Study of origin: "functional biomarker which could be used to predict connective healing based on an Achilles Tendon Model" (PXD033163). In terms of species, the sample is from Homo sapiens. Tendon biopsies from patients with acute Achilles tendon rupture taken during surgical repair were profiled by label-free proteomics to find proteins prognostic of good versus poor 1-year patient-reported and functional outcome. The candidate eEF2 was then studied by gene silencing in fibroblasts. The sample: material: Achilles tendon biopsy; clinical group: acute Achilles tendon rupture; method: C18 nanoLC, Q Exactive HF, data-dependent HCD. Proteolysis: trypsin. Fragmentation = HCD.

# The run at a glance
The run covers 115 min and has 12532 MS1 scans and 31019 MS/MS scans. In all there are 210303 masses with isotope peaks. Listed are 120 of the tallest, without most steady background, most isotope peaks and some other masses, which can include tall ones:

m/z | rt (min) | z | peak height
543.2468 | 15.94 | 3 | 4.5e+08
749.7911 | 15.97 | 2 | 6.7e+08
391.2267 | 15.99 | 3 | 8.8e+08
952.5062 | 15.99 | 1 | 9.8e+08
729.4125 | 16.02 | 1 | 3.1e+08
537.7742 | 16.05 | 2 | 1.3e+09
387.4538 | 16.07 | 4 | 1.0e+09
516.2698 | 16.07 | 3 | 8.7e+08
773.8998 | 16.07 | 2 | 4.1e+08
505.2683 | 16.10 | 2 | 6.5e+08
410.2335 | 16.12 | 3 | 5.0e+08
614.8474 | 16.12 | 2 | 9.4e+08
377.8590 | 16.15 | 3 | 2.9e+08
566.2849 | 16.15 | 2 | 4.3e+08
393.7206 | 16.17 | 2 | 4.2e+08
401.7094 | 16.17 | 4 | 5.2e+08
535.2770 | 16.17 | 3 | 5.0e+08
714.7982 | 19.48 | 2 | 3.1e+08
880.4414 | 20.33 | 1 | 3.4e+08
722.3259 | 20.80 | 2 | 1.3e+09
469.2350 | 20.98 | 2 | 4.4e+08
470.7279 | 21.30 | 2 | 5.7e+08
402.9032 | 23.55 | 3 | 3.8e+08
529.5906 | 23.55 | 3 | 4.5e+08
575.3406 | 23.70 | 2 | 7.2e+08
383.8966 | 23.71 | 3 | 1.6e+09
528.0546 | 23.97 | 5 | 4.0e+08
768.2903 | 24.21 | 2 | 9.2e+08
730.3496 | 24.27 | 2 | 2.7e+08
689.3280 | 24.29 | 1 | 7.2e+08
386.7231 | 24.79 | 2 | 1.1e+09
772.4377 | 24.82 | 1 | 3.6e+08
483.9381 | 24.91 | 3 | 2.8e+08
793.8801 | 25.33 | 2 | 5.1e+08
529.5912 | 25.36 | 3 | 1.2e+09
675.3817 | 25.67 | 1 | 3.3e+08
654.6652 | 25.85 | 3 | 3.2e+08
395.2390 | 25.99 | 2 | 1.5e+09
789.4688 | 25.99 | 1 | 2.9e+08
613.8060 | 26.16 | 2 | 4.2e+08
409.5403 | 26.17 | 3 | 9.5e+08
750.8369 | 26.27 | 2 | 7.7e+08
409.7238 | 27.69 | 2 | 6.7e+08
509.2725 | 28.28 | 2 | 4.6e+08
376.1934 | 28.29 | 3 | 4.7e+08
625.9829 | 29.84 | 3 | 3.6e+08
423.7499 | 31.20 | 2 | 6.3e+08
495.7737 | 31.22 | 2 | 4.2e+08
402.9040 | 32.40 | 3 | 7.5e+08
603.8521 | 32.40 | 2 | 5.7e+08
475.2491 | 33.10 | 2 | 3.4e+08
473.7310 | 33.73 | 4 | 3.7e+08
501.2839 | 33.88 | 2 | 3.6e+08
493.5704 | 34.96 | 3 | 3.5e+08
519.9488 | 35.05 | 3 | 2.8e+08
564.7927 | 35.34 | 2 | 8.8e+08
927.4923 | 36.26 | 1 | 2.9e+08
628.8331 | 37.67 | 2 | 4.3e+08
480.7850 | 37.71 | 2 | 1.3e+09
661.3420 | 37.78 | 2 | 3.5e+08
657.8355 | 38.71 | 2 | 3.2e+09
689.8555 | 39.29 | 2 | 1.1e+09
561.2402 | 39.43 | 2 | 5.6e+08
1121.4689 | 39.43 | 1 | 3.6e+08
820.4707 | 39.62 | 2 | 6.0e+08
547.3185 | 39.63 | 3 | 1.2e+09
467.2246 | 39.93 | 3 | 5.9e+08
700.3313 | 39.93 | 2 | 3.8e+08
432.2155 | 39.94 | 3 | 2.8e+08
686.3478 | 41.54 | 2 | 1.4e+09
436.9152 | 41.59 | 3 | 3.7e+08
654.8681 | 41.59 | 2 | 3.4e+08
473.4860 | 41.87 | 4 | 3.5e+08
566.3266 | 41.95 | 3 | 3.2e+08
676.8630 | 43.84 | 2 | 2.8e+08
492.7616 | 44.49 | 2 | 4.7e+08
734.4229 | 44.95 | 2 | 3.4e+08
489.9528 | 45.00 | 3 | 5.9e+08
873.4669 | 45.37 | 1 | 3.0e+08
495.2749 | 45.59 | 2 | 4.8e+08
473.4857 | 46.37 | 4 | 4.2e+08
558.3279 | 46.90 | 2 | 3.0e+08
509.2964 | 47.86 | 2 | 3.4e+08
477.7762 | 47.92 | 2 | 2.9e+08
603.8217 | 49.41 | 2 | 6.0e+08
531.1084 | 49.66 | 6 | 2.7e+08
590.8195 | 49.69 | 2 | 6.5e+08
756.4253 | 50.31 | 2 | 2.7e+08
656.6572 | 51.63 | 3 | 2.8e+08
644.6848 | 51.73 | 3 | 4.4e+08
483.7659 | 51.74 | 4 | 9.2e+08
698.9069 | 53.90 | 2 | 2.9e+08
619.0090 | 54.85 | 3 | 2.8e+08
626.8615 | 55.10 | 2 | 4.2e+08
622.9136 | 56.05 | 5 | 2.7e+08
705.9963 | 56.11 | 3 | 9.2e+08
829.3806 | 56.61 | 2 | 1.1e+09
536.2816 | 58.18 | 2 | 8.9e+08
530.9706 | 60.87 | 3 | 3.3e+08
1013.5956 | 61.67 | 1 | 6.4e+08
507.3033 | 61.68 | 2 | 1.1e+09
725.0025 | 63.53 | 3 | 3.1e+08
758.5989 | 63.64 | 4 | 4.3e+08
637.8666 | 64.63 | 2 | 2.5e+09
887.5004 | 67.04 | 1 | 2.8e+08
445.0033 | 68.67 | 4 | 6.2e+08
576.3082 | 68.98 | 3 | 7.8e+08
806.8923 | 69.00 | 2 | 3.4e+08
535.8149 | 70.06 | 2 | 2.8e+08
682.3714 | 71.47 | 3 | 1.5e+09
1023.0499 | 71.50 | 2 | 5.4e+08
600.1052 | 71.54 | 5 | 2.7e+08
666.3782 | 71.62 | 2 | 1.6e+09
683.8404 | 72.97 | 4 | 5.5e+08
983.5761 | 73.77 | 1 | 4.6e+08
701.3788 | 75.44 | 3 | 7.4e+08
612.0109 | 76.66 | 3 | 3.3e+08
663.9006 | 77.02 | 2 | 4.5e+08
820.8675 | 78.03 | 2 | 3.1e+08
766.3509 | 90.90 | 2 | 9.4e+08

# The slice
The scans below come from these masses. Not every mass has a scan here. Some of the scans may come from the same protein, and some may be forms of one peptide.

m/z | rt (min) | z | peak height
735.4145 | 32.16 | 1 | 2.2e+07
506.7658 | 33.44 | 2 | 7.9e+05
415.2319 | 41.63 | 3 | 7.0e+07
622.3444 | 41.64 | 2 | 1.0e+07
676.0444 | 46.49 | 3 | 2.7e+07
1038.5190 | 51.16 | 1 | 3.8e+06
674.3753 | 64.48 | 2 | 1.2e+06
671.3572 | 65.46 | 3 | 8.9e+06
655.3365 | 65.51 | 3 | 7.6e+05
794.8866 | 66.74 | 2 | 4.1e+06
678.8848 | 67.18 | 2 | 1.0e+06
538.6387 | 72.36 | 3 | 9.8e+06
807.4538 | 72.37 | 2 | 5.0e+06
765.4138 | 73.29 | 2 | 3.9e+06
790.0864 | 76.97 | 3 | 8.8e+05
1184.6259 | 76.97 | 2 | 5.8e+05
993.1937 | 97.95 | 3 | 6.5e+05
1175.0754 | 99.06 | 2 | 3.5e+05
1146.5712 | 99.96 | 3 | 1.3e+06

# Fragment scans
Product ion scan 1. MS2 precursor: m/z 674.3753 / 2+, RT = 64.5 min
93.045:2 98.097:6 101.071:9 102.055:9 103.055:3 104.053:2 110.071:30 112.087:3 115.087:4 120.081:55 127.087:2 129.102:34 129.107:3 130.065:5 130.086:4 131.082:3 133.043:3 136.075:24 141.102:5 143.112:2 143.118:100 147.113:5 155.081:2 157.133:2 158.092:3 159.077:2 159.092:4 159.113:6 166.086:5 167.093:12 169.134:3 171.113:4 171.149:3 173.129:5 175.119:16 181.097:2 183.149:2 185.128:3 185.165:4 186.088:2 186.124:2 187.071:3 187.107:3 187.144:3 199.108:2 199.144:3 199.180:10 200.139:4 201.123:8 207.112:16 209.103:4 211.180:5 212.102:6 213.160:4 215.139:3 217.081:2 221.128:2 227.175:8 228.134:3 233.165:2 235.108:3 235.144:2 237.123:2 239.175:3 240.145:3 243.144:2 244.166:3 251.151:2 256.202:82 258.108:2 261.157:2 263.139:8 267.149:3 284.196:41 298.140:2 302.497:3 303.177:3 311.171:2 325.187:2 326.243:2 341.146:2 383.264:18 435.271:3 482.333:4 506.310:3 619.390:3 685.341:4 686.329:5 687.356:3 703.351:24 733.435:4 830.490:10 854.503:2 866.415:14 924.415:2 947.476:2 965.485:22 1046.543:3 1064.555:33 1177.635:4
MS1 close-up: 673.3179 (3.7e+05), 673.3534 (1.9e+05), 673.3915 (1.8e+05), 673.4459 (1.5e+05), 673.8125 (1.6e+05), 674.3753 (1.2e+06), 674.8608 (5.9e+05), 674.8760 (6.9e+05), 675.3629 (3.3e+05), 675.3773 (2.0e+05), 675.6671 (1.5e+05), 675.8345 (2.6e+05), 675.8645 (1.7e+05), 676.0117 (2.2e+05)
Peak labels: nothing assigned
Possible sequences: unassigned

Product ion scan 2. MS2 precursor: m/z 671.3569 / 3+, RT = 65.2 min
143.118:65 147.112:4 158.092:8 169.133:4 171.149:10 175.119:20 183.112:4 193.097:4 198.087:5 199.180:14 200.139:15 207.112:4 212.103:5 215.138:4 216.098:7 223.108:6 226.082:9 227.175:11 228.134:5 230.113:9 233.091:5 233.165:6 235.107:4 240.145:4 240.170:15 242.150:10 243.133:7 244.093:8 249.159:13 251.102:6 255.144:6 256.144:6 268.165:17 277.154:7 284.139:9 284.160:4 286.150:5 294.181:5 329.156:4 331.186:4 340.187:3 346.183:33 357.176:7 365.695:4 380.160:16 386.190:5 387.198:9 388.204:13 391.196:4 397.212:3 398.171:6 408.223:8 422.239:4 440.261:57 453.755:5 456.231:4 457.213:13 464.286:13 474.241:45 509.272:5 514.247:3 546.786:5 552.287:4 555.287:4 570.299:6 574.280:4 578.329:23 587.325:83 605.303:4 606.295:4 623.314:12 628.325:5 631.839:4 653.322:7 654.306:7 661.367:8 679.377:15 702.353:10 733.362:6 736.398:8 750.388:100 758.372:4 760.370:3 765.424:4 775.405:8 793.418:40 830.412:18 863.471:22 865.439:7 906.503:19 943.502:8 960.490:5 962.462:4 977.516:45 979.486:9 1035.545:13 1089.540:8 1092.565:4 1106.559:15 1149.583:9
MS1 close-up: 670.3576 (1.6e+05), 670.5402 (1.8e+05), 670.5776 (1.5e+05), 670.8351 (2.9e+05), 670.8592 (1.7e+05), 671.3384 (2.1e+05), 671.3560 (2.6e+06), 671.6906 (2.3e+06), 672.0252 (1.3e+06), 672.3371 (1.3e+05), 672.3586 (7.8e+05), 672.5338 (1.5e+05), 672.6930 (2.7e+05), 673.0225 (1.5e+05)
Peak labels: [(175.119, "y1"), (346.183, "y3"), (474.241, "y4"), (587.325, "y5"), (750.388, "y6"), (863.471, "y7"), (977.516, "y8"), (1106.559, "y9"), (268.165, "b2"), (464.286, "b4"), (578.329, "b5"), (679.377, "b6"), (793.418, "b7"), (906.503, "b8"), (1035.545, "b9"), (1149.583, "b10"), (158.092, "y1-NH3"), (329.156, "y3-NH3"), (456.231, "y4-H2O"), (457.213, "y4-NH3"), (570.299, "y5-NH3"), (733.362, "y6-NH3"), (960.490, "y8-NH3"), (1089.540, "y9-NH3"), (661.367, "b6-H2O"), (775.405, "b7-H2O"), (143.118, "a1"), (240.170, "a2"), (765.424, "a7"), (198.087, "NT-H2O internal"), (200.139, "NL-CO internal"), (215.138, "LE-CO internal"), (216.098, "NT internal"), (226.082, "EN-H2O internal"), (228.134, "NL internal"), (242.150, "LQ internal"), (243.133, "LE internal"), (244.093, "EN internal"), (249.159, "LY-CO internal"), (277.154, "LY internal"), (294.181, "PPV internal"), (357.176, "NLE internal"), (391.196, "NLY internal"), (408.223, "PPVN internal"), (509.272, "PPVNT internal"), (623.314, "PPVNTN internal")]
Possible sequences:
- [Carbamidomethyl]-IPPVNTNLENLYLQGNR | favoured
Protein: Fibromodulin (FMOD, Q06828), if the peptide is right

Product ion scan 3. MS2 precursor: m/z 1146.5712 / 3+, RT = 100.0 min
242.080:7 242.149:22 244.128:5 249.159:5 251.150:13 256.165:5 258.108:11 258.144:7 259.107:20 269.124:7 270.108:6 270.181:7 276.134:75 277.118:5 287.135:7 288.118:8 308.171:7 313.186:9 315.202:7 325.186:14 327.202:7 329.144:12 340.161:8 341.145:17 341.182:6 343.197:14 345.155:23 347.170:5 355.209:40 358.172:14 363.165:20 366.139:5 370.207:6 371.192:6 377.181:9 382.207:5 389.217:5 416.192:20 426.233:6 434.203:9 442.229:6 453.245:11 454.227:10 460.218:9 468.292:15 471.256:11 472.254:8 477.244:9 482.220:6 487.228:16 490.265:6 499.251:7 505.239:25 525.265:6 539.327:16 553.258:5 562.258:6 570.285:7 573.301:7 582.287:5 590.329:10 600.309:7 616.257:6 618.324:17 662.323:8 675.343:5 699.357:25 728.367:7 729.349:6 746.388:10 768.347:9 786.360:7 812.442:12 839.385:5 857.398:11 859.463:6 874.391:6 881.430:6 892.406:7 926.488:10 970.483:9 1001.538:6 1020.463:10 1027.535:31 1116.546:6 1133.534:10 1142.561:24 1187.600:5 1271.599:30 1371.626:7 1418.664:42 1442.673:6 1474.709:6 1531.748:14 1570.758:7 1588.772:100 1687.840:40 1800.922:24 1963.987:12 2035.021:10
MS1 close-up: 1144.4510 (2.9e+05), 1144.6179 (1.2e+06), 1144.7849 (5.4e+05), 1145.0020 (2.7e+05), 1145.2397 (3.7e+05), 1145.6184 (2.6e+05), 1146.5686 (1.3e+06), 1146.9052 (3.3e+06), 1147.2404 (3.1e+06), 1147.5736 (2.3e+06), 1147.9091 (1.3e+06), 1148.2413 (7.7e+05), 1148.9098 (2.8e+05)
Peak labels: [(355.209, "y3"), (468.292, "y4"), (539.327, "y5"), (699.357, "y6"), (812.442, "y7"), (926.488, "y8"), (1027.535, "y9"), (1142.561, "y10"), (1271.599, "y11"), (1418.664, "y12"), (1531.748, "y13"), (1588.772, "y14"), (1687.840, "y15"), (1800.922, "y16"), (1963.987, "y17"), (2035.021, "y18"), (276.134, "b2"), (363.165, "b3"), (434.203, "b4"), (505.239, "b5"), (618.324, "b6"), (675.343, "b7"), (746.388, "b8"), (859.463, "b9"), (1187.600, "b12"), (1474.709, "b15"), (1570.758, "y14-H2O"), (259.107, "b2-NH3"), (345.155, "b3-H2O"), (416.192, "b4-H2O"), (487.228, "b5-H2O"), (600.309, "b6-H2O"), (728.367, "b8-H2O"), (729.349, "b8-NH3"), (477.244, "a5"), (590.329, "a6"), (242.149, "LQ internal"), (251.150, "IH internal"), (256.165, "AAI internal"), (258.108, "QE internal"), (269.124, "QSA-H2O internal"), (270.108, "EAS-H2O internal"), (270.181, "LVG internal"), (277.118, "FE internal"), (287.135, "QSA internal"), (288.118, "EAS internal"), (313.186, "ALQ internal"), (329.144, "QEA internal"), (343.197, "SAAI internal"), (358.172, "QSAA internal"), (370.207, "GALQ internal"), (371.192, "LQE internal"), (442.229, "ALQE internal")]
Possible sequences:
- FQSAAIGALQEASEAYLVGLFEDTNLC[Carbamidomethyl]AIHAK | secure
Protein: Histone H3.3 (H3-3A, P84243)

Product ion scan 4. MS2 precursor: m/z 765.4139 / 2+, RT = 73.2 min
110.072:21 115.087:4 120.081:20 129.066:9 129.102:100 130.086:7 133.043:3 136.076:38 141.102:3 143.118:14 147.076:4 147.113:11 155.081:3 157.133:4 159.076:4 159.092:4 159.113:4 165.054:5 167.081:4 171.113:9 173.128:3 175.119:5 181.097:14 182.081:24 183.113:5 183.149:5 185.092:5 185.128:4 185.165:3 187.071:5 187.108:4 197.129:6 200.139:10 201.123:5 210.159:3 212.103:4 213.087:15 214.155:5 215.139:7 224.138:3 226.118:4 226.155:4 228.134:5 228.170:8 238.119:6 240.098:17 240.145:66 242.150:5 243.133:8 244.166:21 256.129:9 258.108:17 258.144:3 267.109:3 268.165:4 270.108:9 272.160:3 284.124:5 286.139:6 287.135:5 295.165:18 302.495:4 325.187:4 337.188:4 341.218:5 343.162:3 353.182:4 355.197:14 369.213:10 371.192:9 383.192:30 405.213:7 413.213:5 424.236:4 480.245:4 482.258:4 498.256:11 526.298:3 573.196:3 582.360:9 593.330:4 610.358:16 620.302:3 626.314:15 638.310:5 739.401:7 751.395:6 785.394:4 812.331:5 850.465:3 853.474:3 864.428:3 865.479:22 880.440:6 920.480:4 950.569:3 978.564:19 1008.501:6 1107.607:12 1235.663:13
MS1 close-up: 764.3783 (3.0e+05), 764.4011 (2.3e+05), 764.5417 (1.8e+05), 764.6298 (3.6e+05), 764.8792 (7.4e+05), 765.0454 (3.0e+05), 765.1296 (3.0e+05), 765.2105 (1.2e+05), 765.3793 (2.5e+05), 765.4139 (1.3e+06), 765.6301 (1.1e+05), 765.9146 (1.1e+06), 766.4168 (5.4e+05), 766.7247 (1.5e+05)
Peak labels: [(182.081, "y1"), (295.165, "y2"), (920.480, "y8"), (228.170, "b2"), (610.358, "b6"), (865.479, "b9"), (978.564, "b10"), (1107.607, "b11"), (1235.663, "b12"), (405.213, "y3-H2O"), (210.159, "b2-H2O"), (480.245, "b5-NH3"), (593.330, "b6-NH3"), (424.236, "b9-H2O²⁺"), (582.360, "a6"), (950.569, "a10"), (238.119, "PSA-H2O internal"), (256.129, "PSA internal"), (268.165, "GLP internal"), (270.108, "PDG internal"), (272.160, "SAL internal"), (286.139, "DGL internal"), (353.182, "LEQ-H2O internal"), (355.197, "GLPS internal"), (369.213, "LPSA internal"), (371.192, "LEQ internal"), (383.192, "PDGL internal"), (498.256, "PSALE internal"), (626.314, "PSALEQ internal"), (136.076, "immonium Y")]
Possible sequences:
- KVPDGLPSALEQLY | secure
Protein: Fibromodulin (FMOD, Q06828)

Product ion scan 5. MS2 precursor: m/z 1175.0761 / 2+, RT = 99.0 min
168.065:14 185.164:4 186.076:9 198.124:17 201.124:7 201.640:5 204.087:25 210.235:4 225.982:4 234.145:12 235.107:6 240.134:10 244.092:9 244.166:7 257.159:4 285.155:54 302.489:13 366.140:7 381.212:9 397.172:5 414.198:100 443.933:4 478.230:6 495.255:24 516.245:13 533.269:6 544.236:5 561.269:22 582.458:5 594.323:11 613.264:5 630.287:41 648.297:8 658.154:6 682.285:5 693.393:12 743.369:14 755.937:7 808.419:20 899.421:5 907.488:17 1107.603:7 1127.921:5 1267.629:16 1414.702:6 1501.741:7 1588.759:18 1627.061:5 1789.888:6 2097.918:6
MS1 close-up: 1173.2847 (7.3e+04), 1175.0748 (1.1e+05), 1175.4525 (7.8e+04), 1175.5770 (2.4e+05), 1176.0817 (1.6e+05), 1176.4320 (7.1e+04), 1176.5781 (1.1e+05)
Peak labels: [(234.145, "y2"), (381.212, "y3"), (495.255, "y4"), (594.323, "y5"), (693.393, "y6"), (808.419, "y7"), (907.488, "y8"), (1107.603, "y10"), (1267.629, "y11"), (1414.702, "y12"), (1501.741, "y13"), (1588.759, "y14"), (285.155, "b2"), (414.198, "b3"), (561.269, "b4"), (648.297, "b5"), (478.230, "y4-NH3"), (397.172, "b3-NH3"), (544.236, "b4-NH3"), (630.287, "b5-H2O"), (743.369, "b6-H2O"), (257.159, "a2"), (533.269, "a4"), (201.124, "SI internal"), (235.107, "FS internal"), (244.092, "NE internal")]
Possible sequences:
- [Carbamidomethyl]-INEFSISSFC[Carbamidomethyl]TVVDVVNFSK | favoured
Protein: Fibromodulin (FMOD, Q06828), if the peptide is right

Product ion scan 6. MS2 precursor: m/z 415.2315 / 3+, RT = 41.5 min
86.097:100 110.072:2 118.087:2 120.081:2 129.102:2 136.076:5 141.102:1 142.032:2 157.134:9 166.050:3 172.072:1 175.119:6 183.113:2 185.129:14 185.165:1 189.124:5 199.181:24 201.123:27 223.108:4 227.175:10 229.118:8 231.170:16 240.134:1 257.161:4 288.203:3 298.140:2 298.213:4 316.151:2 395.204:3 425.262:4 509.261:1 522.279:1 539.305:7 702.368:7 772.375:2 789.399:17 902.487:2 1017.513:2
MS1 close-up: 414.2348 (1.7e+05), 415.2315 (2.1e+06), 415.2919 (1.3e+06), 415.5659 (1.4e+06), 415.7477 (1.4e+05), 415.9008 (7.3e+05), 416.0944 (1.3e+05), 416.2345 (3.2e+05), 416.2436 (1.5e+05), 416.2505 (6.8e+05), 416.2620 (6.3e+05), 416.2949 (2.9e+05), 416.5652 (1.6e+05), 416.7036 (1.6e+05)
Peak labels: [(175.119, "y1"), (288.203, "y2"), (425.262, "y3"), (539.305, "y4"), (702.368, "y5"), (789.399, "y6"), (395.204, "y6²⁺"), (902.487, "y7"), (1017.513, "y8"), (509.261, "y8²⁺"), (227.175, "b2"), (522.279, "y4-NH3"), (772.375, "y6-NH3"), (199.181, "a2"), (183.113, "LS-H2O internal"), (201.123, "LS internal"), (229.118, "LD internal"), (298.140, "DLS-H2O internal"), (316.151, "DLS internal"), (86.097, "immonium L/I"), (110.072, "immonium H"), (136.076, "immonium Y")]
Possible sequences:
- LLDLSYNHLR | secure
Protein: Fibromodulin (FMOD, Q06828)

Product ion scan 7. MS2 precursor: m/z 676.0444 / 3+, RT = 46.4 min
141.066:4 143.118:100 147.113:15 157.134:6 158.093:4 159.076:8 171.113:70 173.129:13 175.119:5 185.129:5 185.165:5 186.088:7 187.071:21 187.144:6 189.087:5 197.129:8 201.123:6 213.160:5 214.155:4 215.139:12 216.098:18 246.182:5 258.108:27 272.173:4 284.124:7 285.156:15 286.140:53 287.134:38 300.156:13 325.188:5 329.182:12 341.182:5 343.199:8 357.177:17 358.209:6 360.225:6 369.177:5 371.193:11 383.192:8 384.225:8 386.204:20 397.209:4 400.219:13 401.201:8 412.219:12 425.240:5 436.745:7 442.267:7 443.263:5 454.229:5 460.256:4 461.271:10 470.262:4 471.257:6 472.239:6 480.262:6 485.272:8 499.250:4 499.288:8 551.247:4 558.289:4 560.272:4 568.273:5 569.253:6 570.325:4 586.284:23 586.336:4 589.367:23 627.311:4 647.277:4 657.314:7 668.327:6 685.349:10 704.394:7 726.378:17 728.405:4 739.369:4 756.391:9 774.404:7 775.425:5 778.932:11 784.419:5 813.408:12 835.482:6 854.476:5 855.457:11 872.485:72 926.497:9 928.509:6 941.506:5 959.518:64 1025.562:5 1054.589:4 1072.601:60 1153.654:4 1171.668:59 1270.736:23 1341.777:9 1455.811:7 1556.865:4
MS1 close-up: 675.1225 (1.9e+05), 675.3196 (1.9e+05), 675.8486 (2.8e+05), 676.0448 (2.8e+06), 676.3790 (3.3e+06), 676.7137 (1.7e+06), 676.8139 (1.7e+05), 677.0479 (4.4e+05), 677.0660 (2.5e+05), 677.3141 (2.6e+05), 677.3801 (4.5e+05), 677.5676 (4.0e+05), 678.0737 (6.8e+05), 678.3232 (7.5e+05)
Peak labels: [(175.119, "y1"), (941.506, "y7"), (471.257, "y7²⁺"), (1054.589, "y8"), (1556.865, "y12"), (778.932, "y12²⁺"), (835.482, "y13²⁺"), (357.177, "b3"), (470.262, "b4"), (926.497, "b15²⁺"), (158.093, "y1-NH3"), (216.098, "a2"), (329.182, "a3"), (442.267, "a4")]
Possible sequences:
- NELIP[Oxidation]LIYLENPRRNR | outside chance
Protein: Pregnancy zone protein (PZP, P20742), if the peptide is right

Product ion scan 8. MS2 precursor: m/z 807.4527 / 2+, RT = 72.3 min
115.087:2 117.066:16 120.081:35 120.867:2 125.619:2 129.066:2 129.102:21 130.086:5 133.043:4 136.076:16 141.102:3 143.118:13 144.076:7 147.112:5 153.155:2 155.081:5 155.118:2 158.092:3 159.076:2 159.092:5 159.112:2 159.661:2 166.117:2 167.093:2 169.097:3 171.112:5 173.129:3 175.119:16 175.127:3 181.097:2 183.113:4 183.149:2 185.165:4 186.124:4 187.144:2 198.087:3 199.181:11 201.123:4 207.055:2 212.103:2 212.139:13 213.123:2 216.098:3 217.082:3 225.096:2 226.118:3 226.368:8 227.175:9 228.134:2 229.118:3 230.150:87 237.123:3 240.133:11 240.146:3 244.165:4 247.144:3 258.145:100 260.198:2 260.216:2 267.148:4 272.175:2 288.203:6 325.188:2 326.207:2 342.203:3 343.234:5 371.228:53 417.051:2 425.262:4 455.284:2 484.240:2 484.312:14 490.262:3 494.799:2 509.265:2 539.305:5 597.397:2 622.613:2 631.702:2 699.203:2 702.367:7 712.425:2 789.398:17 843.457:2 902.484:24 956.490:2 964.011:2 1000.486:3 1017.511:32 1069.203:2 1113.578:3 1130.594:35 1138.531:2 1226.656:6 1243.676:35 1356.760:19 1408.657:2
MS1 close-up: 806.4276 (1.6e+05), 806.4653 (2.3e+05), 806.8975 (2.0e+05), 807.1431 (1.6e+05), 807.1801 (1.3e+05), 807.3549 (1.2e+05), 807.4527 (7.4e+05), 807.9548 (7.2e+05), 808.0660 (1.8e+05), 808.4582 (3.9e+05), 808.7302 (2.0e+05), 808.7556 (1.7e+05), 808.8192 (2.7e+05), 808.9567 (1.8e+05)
Against scan 6, the neutral mass is about 370.22 Da heavier. The peaks in common include that scan's y1, y2, y3, y4, y5, y6, y7 and y8. Moved by the same mass: that scan's b2 to 597.397 (b5 here).
Peak labels: [(175.119, "y1"), (288.203, "y2"), (425.262, "y3"), (539.305, "y4"), (702.367, "y5"), (789.398, "y6"), (902.484, "y7"), (1017.511, "y8"), (1130.594, "y9"), (1243.676, "y10"), (1356.760, "y11"), (258.145, "b2"), (371.228, "b3"), (484.312, "b4"), (597.397, "b5"), (712.425, "b6"), (158.092, "y1-NH3"), (1000.486, "y8-NH3"), (1113.578, "y9-NH3"), (1226.656, "y10-NH3"), (240.133, "b2-H2O"), (117.066, "a1"), (230.150, "a2"), (343.234, "a3"), (173.129, "LS-CO internal"), (183.113, "LS-H2O internal"), (199.181, "LI-CO internal"), (201.123, "LS internal"), (227.175, "LI internal"), (229.118, "LD internal"), (342.203, "LLD internal"), (455.284, "ILLD internal"), (136.076, "immonium Y")]
Possible sequences:
- [Carbamidomethyl]-SLILLDLSYNHLR | favoured
Protein: Fibromodulin (FMOD, Q06828), if the peptide is right

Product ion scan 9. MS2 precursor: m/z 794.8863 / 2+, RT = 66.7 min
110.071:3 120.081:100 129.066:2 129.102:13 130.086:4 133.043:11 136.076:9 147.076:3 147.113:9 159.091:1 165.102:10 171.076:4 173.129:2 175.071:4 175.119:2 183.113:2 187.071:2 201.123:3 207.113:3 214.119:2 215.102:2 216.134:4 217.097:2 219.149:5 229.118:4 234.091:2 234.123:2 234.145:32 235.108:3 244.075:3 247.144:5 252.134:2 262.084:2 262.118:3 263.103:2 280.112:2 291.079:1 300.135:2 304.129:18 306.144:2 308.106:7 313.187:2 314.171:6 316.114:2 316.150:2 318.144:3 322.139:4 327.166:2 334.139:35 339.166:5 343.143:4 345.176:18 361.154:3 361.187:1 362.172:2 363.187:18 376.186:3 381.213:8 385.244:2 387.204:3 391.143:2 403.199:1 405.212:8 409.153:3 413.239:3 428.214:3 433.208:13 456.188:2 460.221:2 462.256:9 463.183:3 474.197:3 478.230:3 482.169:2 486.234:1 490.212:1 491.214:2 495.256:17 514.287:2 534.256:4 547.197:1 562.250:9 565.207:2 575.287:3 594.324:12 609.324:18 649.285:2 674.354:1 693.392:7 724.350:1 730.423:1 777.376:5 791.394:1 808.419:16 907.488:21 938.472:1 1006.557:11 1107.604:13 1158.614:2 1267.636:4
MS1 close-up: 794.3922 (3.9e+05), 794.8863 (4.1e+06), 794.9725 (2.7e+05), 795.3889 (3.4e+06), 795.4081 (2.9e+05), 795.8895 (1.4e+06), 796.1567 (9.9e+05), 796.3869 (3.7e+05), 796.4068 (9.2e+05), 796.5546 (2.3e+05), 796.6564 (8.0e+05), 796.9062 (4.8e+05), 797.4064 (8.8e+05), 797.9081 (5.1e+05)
Peak labels: [(147.113, "y1"), (234.145, "y2"), (381.213, "y3"), (495.256, "y4"), (594.324, "y5"), (693.392, "y6"), (808.419, "y7"), (907.488, "y8"), (1006.557, "y9"), (1107.604, "y10"), (1267.636, "y11"), (175.071, "b2"), (322.139, "b3"), (482.169, "b4"), (129.102, "y1-H2O"), (130.086, "y1-NH3"), (216.134, "y2-H2O"), (478.230, "y4-NH3"), (791.394, "y7-NH3"), (304.129, "b3-H2O"), (565.207, "b5-H2O"), (147.076, "a2"), (173.129, "TV-CO internal"), (183.113, "TV-H2O internal"), (201.123, "TV internal"), (207.113, "SF-CO internal"), (214.119, "VN internal"), (215.102, "VD internal"), (217.097, "SF-H2O internal"), (234.091, "C[Carbamidomethyl]T-CO internal"), (234.123, "NF-CO internal"), (235.108, "SF internal"), (244.075, "C[Carbamidomethyl]T-H2O internal"), (262.084, "C[Carbamidomethyl]T internal"), (262.118, "NF internal"), (280.112, "FC[Carbamidomethyl]-CO internal"), (308.106, "FC[Carbamidomethyl] internal"), (313.187, "VVN internal"), (314.171, "VVD internal"), (343.143, "C[Carbamidomethyl]TV-H2O internal"), (361.154, "C[Carbamidomethyl]TV internal"), (361.187, "VNF internal"), (391.143, "FC[Carbamidomethyl]T-H2O internal"), (409.153, "FC[Carbamidomethyl]T internal"), (413.239, "VVDV internal"), (428.214, "DVVN internal"), (460.221, "C[Carbamidomethyl]TVV internal"), (120.081, "immonium F"), (133.043, "immonium C(cam)")]
Possible sequences:
- SSFC[Carbamidomethyl]TVVDVVNFSK | secure
Protein: Fibromodulin (FMOD, Q06828)

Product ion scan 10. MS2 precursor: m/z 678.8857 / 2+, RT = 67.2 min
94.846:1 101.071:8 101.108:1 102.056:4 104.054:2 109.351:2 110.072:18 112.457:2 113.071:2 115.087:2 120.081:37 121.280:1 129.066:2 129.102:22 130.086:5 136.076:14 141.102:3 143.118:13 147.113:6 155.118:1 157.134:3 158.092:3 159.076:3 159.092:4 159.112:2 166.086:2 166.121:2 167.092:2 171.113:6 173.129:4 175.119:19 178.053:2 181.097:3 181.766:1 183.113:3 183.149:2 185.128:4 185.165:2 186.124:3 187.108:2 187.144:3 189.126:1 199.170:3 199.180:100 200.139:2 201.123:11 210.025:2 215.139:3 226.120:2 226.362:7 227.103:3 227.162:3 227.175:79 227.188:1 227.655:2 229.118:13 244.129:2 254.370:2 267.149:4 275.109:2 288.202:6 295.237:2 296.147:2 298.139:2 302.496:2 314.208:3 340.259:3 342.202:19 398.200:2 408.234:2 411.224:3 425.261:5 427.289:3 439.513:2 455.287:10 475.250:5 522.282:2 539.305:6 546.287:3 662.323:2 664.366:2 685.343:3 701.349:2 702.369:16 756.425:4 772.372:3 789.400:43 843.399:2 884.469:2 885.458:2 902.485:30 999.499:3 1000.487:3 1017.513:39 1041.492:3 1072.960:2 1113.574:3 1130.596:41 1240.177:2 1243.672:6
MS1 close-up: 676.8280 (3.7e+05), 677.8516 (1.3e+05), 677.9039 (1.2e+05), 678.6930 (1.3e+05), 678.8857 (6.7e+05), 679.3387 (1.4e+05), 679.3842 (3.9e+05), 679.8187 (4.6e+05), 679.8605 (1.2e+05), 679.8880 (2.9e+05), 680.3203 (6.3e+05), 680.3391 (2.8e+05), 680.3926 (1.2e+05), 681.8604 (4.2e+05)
Compared with scan 6, the neutral mass is about 113.08 Da heavier. Recurring here: scan 6's y1, y2, y3, y4, y5, y6, y7 and y8.
Peak labels: [(175.119, "y1"), (288.202, "y2"), (425.261, "y3"), (539.305, "y4"), (702.369, "y5"), (789.400, "y6"), (902.485, "y7"), (1017.513, "y8"), (1130.596, "y9"), (1243.672, "y10"), (227.175, "b2"), (340.259, "b3"), (455.287, "b4"), (158.092, "y1-NH3"), (408.234, "y3-NH3"), (522.282, "y4-NH3"), (685.343, "y5-NH3"), (772.372, "y6-NH3"), (884.469, "y7-H2O"), (885.458, "y7-NH3"), (999.499, "y8-H2O"), (1000.487, "y8-NH3"), (1113.574, "y9-NH3"), (199.180, "a2"), (427.289, "a4"), (173.129, "LS-CO internal"), (183.113, "LS-H2O internal"), (201.123, "LS internal"), (229.118, "LD internal"), (342.202, "LLD internal"), (110.072, "immonium H"), (136.076, "immonium Y")]
Possible sequences:
- ILLDLSYNHLR | secure
Protein: Fibromodulin (FMOD, Q06828)

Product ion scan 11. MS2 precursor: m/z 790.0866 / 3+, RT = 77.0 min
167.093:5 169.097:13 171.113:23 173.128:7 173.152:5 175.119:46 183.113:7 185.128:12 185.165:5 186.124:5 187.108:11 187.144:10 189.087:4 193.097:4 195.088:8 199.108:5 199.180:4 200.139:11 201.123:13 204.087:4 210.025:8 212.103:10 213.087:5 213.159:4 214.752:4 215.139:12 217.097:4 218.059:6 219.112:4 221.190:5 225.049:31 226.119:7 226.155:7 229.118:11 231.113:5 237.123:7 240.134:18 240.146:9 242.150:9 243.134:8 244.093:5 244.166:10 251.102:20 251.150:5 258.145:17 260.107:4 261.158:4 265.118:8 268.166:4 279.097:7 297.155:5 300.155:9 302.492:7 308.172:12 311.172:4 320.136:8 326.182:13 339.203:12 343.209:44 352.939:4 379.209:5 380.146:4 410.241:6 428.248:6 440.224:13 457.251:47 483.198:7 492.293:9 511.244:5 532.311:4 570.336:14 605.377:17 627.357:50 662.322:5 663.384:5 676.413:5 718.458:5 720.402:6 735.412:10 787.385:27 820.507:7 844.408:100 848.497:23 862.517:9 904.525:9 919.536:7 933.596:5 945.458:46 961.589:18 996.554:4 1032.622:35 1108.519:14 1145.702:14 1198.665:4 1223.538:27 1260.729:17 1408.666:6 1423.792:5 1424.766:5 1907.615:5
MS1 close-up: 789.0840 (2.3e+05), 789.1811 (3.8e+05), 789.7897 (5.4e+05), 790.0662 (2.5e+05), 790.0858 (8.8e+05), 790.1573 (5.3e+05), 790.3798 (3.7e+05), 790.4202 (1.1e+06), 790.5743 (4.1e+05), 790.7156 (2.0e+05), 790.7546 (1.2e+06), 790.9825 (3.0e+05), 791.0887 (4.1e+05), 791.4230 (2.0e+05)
Peak labels: [(175.119, "y1"), (343.209, "y3"), (457.251, "y4"), (570.336, "y5"), (627.357, "y6"), (787.385, "y7"), (844.408, "y8"), (945.458, "y9"), (1108.519, "y10"), (1223.538, "y11"), (171.113, "b2"), (258.145, "b3"), (428.248, "b5"), (735.412, "b8"), (848.497, "b9"), (961.589, "b10"), (1032.622, "b11"), (1145.702, "b12"), (1260.729, "b13"), (1423.792, "b14"), (326.182, "y3-NH3"), (440.224, "y4-NH3"), (240.134, "b3-H2O"), (339.203, "b4-H2O"), (410.241, "b5-H2O"), (820.507, "a9"), (167.093, "GH-CO internal"), (169.097, "PA internal"), (173.128, "LS-CO internal"), (183.113, "LS-H2O internal"), (185.128, "AL internal"), (187.108, "SV internal"), (195.088, "GH internal"), (201.123, "LS internal"), (212.103, "NP internal"), (218.059, "GC[Carbamidomethyl] internal"), (229.118, "ID internal"), (237.123, "YT-CO internal"), (242.150, "ALG internal"), (251.102, "DY-CO internal"), (251.150, "HL internal"), (265.118, "YT internal"), (279.097, "DY internal"), (300.155, "AID internal"), (308.172, "LGH internal"), (379.209, "ALGH internal"), (380.146, "DYT internal")]
Possible sequences:
- GLSVALGHLLAIDYTGC[Carbamidomethyl]GINPAR | secure
Protein: Aquaporin-1 (AQP1, P29972)

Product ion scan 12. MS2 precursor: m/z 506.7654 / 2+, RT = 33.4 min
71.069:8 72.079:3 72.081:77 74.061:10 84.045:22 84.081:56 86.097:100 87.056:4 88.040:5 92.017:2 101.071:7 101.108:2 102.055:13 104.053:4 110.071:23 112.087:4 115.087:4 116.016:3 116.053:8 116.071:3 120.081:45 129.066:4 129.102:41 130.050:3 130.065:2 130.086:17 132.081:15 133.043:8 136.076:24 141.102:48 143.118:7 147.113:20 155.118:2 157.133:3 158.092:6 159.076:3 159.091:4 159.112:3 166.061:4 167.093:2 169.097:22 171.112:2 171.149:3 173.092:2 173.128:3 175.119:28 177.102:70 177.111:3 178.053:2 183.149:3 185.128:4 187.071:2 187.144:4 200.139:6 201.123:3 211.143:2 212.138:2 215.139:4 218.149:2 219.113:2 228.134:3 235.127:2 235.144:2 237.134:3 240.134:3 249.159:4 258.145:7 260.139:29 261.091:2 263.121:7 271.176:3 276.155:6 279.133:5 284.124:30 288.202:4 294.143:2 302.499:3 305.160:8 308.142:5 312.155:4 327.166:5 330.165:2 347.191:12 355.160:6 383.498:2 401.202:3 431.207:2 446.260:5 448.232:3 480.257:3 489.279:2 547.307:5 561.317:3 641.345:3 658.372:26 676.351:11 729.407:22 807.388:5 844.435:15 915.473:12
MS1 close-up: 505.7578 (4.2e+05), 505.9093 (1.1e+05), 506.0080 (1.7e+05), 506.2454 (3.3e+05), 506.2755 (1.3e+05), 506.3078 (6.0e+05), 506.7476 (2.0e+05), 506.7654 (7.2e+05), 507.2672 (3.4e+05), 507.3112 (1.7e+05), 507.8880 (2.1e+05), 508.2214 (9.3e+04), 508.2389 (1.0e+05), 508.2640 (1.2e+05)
Peak labels: [(175.119, "y1"), (288.202, "y2"), (448.232, "y3"), (561.317, "y4"), (658.372, "y5"), (729.407, "y6"), (844.435, "y7"), (915.473, "y8"), (169.097, "b2"), (284.124, "b3"), (355.160, "b4"), (158.092, "y1-NH3"), (271.176, "y2-NH3"), (431.207, "y3-NH3"), (641.345, "y5-NH3"), (141.102, "a2"), (327.166, "a4"), (86.097, "immonium L/I"), (88.040, "immonium D"), (112.087, "immonium R-NH3"), (133.043, "immonium C(cam)")]
Possible sequences:
- PADAPLC[Carbamidomethyl]LR | secure
Protein: Fibromodulin (FMOD, Q06828)

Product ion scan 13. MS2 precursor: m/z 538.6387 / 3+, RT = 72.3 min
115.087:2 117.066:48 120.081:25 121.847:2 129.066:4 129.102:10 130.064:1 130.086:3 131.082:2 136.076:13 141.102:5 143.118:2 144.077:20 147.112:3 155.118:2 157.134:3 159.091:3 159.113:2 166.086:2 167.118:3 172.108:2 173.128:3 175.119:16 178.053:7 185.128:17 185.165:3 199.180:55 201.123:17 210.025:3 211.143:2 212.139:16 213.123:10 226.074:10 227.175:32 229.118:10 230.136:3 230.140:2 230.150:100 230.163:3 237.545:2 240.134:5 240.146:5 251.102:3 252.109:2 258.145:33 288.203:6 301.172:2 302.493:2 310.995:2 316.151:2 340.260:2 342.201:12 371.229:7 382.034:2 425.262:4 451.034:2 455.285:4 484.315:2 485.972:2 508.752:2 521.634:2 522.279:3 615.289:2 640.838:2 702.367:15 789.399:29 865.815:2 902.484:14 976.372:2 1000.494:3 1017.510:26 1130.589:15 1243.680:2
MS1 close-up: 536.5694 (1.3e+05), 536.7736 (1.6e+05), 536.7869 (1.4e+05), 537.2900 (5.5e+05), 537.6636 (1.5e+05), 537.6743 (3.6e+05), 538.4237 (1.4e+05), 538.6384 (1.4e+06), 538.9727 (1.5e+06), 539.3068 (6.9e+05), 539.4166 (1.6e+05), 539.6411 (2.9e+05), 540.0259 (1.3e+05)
Against scan 10, this peptide measures about 257.14 Da heavier. Recurring here: scan 10's y2, y3, y5, y6, y7, y8, y9 and y10. Moved by the same mass: scan 10's b2 to 484.315 (b4 here).
Peak labels: [(175.119, "y1"), (288.203, "y2"), (425.262, "y3"), (702.367, "y5"), (789.399, "y6"), (902.484, "y7"), (1017.510, "y8"), (1130.589, "y9"), (1243.680, "y10"), (258.145, "b2"), (371.229, "b3"), (484.315, "b4"), (522.279, "y4-NH3"), (240.134, "b2-H2O"), (117.066, "a1"), (230.150, "a2"), (173.128, "LS-CO internal"), (199.180, "LI-CO internal"), (201.123, "LS internal"), (227.175, "LI internal"), (229.118, "LD internal"), (251.102, "SY internal"), (252.109, "NH internal"), (316.151, "DLS internal"), (340.260, "LIL internal"), (342.201, "LLD internal"), (455.285, "ILLD internal"), (136.076, "immonium Y")]
Possible sequences:
- [Carbamidomethyl]-SLILLDLSYNHLR | favoured
Protein: Fibromodulin (FMOD, Q06828), if the peptide is right

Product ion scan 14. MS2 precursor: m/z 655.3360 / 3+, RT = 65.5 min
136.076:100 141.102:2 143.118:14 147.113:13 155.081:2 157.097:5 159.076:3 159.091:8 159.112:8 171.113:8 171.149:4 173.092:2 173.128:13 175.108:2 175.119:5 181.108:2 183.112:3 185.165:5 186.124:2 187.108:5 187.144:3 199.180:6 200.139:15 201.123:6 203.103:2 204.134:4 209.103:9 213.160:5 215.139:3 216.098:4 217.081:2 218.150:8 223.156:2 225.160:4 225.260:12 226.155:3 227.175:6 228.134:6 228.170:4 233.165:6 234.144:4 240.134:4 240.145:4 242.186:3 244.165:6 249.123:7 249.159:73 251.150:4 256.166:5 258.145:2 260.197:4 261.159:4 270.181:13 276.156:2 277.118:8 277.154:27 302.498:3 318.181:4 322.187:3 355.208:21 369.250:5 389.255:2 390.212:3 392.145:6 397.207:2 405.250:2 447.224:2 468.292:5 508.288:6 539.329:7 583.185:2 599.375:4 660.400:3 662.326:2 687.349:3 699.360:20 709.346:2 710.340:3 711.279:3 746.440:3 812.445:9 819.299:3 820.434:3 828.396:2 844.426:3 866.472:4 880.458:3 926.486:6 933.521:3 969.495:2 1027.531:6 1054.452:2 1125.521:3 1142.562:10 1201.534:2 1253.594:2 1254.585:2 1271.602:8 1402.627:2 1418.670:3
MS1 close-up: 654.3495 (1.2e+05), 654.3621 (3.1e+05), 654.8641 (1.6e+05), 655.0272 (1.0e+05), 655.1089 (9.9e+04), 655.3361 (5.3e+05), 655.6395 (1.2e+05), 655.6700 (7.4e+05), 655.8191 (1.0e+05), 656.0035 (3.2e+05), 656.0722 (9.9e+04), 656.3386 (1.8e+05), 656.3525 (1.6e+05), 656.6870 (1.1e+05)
Against scan 3, this peptide measures about 1473.71 Da lighter. Recurring here: scan 3's y5, y6, y7, y8, y9, y10, y11 and y12.
Peak labels: [(147.113, "y1"), (218.150, "y2"), (355.208, "y3"), (468.292, "y4"), (539.329, "y5"), (699.360, "y6"), (812.445, "y7"), (926.486, "y8"), (1027.531, "y9"), (1142.562, "y10"), (1271.602, "y11"), (1418.670, "y12"), (844.426, "y15²⁺"), (277.154, "b2"), (200.139, "y2-H2O"), (201.123, "y2-NH3"), (1253.594, "y11-H2O"), (1254.585, "y11-NH3"), (249.159, "a2"), (143.118, "GL-CO internal"), (157.097, "VG internal"), (171.113, "GL internal"), (181.108, "HA-CO internal"), (185.165, "LV-CO internal"), (209.103, "HA internal"), (213.160, "LV internal"), (216.098, "TN internal"), (217.081, "DT internal"), (223.156, "IH-CO internal"), (228.134, "NL internal"), (233.165, "LF-CO internal"), (249.123, "FE-CO internal"), (251.150, "IH internal"), (261.159, "LF internal"), (270.181, "LVG internal"), (277.118, "FE internal"), (318.181, "GLF internal"), (322.187, "AIH internal"), (392.145, "FED internal"), (447.224, "GLFE internal"), (136.076, "immonium Y")]
Possible sequences:
- YLVGLFEDTNLC[Carbamidomethyl]AIHAK | secure
Protein: Histone H3.3 (H3-3A, P84243) (or a close relative)

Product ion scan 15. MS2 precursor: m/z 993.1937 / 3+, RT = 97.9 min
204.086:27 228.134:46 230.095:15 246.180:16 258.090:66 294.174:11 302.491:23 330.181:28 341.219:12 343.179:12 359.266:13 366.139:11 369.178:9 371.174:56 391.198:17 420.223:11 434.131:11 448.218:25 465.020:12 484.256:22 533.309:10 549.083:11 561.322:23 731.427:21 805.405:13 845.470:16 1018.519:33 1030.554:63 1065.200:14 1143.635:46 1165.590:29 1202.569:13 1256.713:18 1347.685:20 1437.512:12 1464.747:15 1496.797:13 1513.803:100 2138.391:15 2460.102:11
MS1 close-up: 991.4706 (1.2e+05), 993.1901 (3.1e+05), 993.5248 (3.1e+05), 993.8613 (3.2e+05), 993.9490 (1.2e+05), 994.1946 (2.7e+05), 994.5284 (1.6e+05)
Peak labels: [(246.180, "y2"), (359.266, "y3"), (561.322, "y5"), (731.427, "y7"), (845.470, "y8"), (1030.554, "y10"), (1143.635, "y11"), (1256.713, "y12"), (1513.803, "y14"), (228.134, "b2"), (391.198, "b3"), (448.218, "b4"), (1018.519, "b9"), (1165.590, "b10"), (1496.797, "y14-NH3"), (1347.685, "b12-H2O"), (420.223, "a4"), (230.095, "PC[Carbamidomethyl]-CO internal"), (258.090, "PC[Carbamidomethyl] internal"), (371.174, "PC[Carbamidomethyl]I internal"), (484.256, "PC[Carbamidomethyl]IL internal")]
Possible sequences:
- [Carbamidomethyl]-GLYGIKDDVFLSVPC[Carbamidomethyl]ILGQNGISDLVK | favoured
Protein: L-lactate dehydrogenase A chain (LDHA, P00338), if the peptide is right

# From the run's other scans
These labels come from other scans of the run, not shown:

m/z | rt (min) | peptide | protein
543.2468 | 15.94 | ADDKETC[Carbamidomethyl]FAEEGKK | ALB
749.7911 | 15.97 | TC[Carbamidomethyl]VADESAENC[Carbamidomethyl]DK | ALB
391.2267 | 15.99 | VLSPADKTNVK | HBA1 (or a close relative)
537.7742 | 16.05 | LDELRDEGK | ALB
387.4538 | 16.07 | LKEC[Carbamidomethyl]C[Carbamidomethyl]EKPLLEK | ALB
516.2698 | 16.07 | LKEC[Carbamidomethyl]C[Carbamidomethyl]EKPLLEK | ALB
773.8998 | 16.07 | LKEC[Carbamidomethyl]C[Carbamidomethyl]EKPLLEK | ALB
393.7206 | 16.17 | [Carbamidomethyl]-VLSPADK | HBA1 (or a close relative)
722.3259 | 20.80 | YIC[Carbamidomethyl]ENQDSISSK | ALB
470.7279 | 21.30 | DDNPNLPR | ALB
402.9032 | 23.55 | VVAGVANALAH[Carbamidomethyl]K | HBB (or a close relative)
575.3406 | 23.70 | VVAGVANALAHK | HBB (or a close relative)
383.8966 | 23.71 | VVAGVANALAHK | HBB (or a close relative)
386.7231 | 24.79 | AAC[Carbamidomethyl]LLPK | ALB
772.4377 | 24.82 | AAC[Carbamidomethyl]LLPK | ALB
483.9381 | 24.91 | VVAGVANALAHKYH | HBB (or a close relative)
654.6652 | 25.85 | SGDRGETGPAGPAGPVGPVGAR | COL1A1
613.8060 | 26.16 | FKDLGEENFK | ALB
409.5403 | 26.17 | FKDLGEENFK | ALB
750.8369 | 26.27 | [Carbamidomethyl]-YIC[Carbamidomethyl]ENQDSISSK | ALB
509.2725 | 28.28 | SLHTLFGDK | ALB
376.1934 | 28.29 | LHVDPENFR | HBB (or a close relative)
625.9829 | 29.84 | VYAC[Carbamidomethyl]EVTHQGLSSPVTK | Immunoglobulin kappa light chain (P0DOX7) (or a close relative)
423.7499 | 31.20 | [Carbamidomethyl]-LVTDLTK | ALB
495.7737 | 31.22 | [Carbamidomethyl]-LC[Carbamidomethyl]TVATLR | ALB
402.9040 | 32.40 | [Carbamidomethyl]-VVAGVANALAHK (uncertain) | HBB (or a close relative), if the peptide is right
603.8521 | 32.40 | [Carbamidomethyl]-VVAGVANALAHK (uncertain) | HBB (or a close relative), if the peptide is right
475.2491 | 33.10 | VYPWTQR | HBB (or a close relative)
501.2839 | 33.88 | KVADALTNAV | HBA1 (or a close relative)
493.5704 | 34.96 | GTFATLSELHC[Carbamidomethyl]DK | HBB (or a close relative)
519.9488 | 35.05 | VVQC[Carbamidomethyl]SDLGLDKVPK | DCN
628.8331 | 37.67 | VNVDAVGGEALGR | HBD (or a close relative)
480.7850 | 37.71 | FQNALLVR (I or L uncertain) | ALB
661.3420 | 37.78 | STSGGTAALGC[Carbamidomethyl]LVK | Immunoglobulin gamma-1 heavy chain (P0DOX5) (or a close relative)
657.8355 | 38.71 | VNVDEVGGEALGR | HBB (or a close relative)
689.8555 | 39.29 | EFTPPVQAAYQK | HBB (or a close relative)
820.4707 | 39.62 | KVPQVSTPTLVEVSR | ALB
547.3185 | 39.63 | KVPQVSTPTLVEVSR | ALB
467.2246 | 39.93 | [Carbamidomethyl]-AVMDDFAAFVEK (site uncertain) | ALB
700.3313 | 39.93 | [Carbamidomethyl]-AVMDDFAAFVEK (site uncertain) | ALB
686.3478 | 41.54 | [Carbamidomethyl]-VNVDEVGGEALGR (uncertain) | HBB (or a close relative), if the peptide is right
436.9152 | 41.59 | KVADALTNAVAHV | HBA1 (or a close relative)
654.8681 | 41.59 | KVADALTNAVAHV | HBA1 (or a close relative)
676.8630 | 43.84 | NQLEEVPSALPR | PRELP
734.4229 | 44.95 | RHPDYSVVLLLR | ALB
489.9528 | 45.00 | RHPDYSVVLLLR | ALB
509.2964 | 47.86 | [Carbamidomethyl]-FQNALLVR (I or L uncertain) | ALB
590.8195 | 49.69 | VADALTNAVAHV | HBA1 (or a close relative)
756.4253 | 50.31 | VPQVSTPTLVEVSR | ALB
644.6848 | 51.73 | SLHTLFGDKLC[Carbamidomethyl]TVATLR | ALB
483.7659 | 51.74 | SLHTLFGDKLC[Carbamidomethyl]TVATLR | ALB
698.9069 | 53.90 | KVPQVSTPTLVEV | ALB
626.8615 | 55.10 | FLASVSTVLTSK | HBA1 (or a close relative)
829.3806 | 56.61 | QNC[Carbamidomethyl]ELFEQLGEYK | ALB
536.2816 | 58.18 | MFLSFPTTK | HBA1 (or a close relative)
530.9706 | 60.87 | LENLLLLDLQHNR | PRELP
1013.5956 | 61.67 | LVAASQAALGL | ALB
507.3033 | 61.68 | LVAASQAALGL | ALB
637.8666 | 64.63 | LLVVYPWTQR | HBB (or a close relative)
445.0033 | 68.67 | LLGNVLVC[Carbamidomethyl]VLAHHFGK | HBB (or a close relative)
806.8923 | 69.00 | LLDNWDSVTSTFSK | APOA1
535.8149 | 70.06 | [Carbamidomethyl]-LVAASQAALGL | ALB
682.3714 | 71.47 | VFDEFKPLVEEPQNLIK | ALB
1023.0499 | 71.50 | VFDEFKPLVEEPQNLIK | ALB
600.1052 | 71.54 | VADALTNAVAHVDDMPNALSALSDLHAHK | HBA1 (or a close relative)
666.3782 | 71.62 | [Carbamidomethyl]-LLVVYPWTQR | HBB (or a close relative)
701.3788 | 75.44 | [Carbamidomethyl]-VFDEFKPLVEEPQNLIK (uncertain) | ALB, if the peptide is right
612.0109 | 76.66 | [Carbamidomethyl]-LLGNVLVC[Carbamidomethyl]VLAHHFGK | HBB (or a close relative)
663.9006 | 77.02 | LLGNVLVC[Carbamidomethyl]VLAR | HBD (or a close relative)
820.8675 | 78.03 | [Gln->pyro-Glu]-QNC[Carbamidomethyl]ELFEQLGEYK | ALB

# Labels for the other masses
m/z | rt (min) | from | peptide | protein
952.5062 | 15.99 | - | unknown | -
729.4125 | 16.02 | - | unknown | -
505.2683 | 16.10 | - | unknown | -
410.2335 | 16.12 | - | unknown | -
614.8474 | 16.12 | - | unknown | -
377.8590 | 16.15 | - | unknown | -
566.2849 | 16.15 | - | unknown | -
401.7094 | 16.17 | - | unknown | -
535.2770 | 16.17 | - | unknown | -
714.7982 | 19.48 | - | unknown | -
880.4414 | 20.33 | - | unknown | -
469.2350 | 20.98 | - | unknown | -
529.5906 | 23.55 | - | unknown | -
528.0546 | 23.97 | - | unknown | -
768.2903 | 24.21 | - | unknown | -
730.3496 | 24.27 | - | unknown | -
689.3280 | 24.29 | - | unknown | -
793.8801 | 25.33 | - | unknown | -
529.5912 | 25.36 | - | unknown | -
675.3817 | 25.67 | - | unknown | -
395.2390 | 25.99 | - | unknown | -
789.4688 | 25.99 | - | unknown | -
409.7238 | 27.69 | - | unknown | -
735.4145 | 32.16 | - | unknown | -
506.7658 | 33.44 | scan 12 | PADAPLC[Carbamidomethyl]LR | FMOD
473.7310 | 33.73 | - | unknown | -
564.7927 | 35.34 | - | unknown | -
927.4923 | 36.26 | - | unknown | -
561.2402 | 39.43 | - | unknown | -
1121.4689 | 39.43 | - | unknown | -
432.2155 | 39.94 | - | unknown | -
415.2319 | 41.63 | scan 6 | LLDLSYNHLR | FMOD
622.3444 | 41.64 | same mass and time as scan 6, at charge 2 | LLDLSYNHLR | FMOD
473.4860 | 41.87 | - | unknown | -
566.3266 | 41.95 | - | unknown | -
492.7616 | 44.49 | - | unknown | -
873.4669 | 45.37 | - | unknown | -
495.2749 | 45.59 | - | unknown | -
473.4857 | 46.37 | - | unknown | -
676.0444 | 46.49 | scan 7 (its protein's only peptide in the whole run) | NELIP[Oxidation]LIYLENPRRNR (only a guess) | PZP, if the peptide is right (rests on one peptide)
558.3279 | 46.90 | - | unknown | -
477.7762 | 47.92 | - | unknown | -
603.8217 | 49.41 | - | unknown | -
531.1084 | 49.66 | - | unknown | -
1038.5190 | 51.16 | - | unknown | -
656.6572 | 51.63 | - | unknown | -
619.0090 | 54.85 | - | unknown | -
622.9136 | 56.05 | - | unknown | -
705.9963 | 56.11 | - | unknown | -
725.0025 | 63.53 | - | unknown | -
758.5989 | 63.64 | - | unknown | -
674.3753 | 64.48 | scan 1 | unknown | -
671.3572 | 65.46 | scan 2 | [Carbamidomethyl]-IPPVNTNLENLYLQGNR (uncertain) | FMOD, if the peptide is right
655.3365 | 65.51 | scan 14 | YLVGLFEDTNLC[Carbamidomethyl]AIHAK | H3-3A (or a close relative)
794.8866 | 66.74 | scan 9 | SSFC[Carbamidomethyl]TVVDVVNFSK | FMOD
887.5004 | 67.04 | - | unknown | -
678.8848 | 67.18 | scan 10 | ILLDLSYNHLR | FMOD
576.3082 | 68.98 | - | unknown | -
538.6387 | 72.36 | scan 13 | [Carbamidomethyl]-SLILLDLSYNHLR (uncertain) | FMOD, if the peptide is right
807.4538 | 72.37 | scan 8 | [Carbamidomethyl]-SLILLDLSYNHLR (uncertain) | FMOD, if the peptide is right
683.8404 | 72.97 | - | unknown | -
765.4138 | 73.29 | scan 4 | KVPDGLPSALEQLY | FMOD
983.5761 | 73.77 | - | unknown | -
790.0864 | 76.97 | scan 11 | GLSVALGHLLAIDYTGC[Carbamidomethyl]GINPAR | AQP1
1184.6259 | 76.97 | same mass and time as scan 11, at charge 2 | GLSVALGHLLAIDYTGC[Carbamidomethyl]GINPAR | AQP1
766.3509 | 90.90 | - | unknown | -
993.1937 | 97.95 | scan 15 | [Carbamidomethyl]-GLYGIKDDVFLSVPC[Carbamidomethyl]ILGQNGISDLVK (uncertain) | LDHA, if the peptide is right
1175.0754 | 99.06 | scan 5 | [Carbamidomethyl]-INEFSISSFC[Carbamidomethyl]TVVDVVNFSK (uncertain) | FMOD, if the peptide is right
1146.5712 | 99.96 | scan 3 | FQSAAIGALQEASEAYLVGLFEDTNLC[Carbamidomethyl]AIHAK | H3-3A

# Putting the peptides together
- Scans 3 and 14: 2 peptides of Histone H3.3 (H3-3A, P84243). These scans cover residues 85-116 of its 136 residues. 1 of the peptides could also come from a close relative.
- Scans 4, 6, 9, 10 and 12: 5 peptides of Fibromodulin (FMOD, Q06828). These scans cover residues 226-250, 331-344 and 361-369 of its 376 residues. Scans 2, 5, 8 and 13 may belong here too.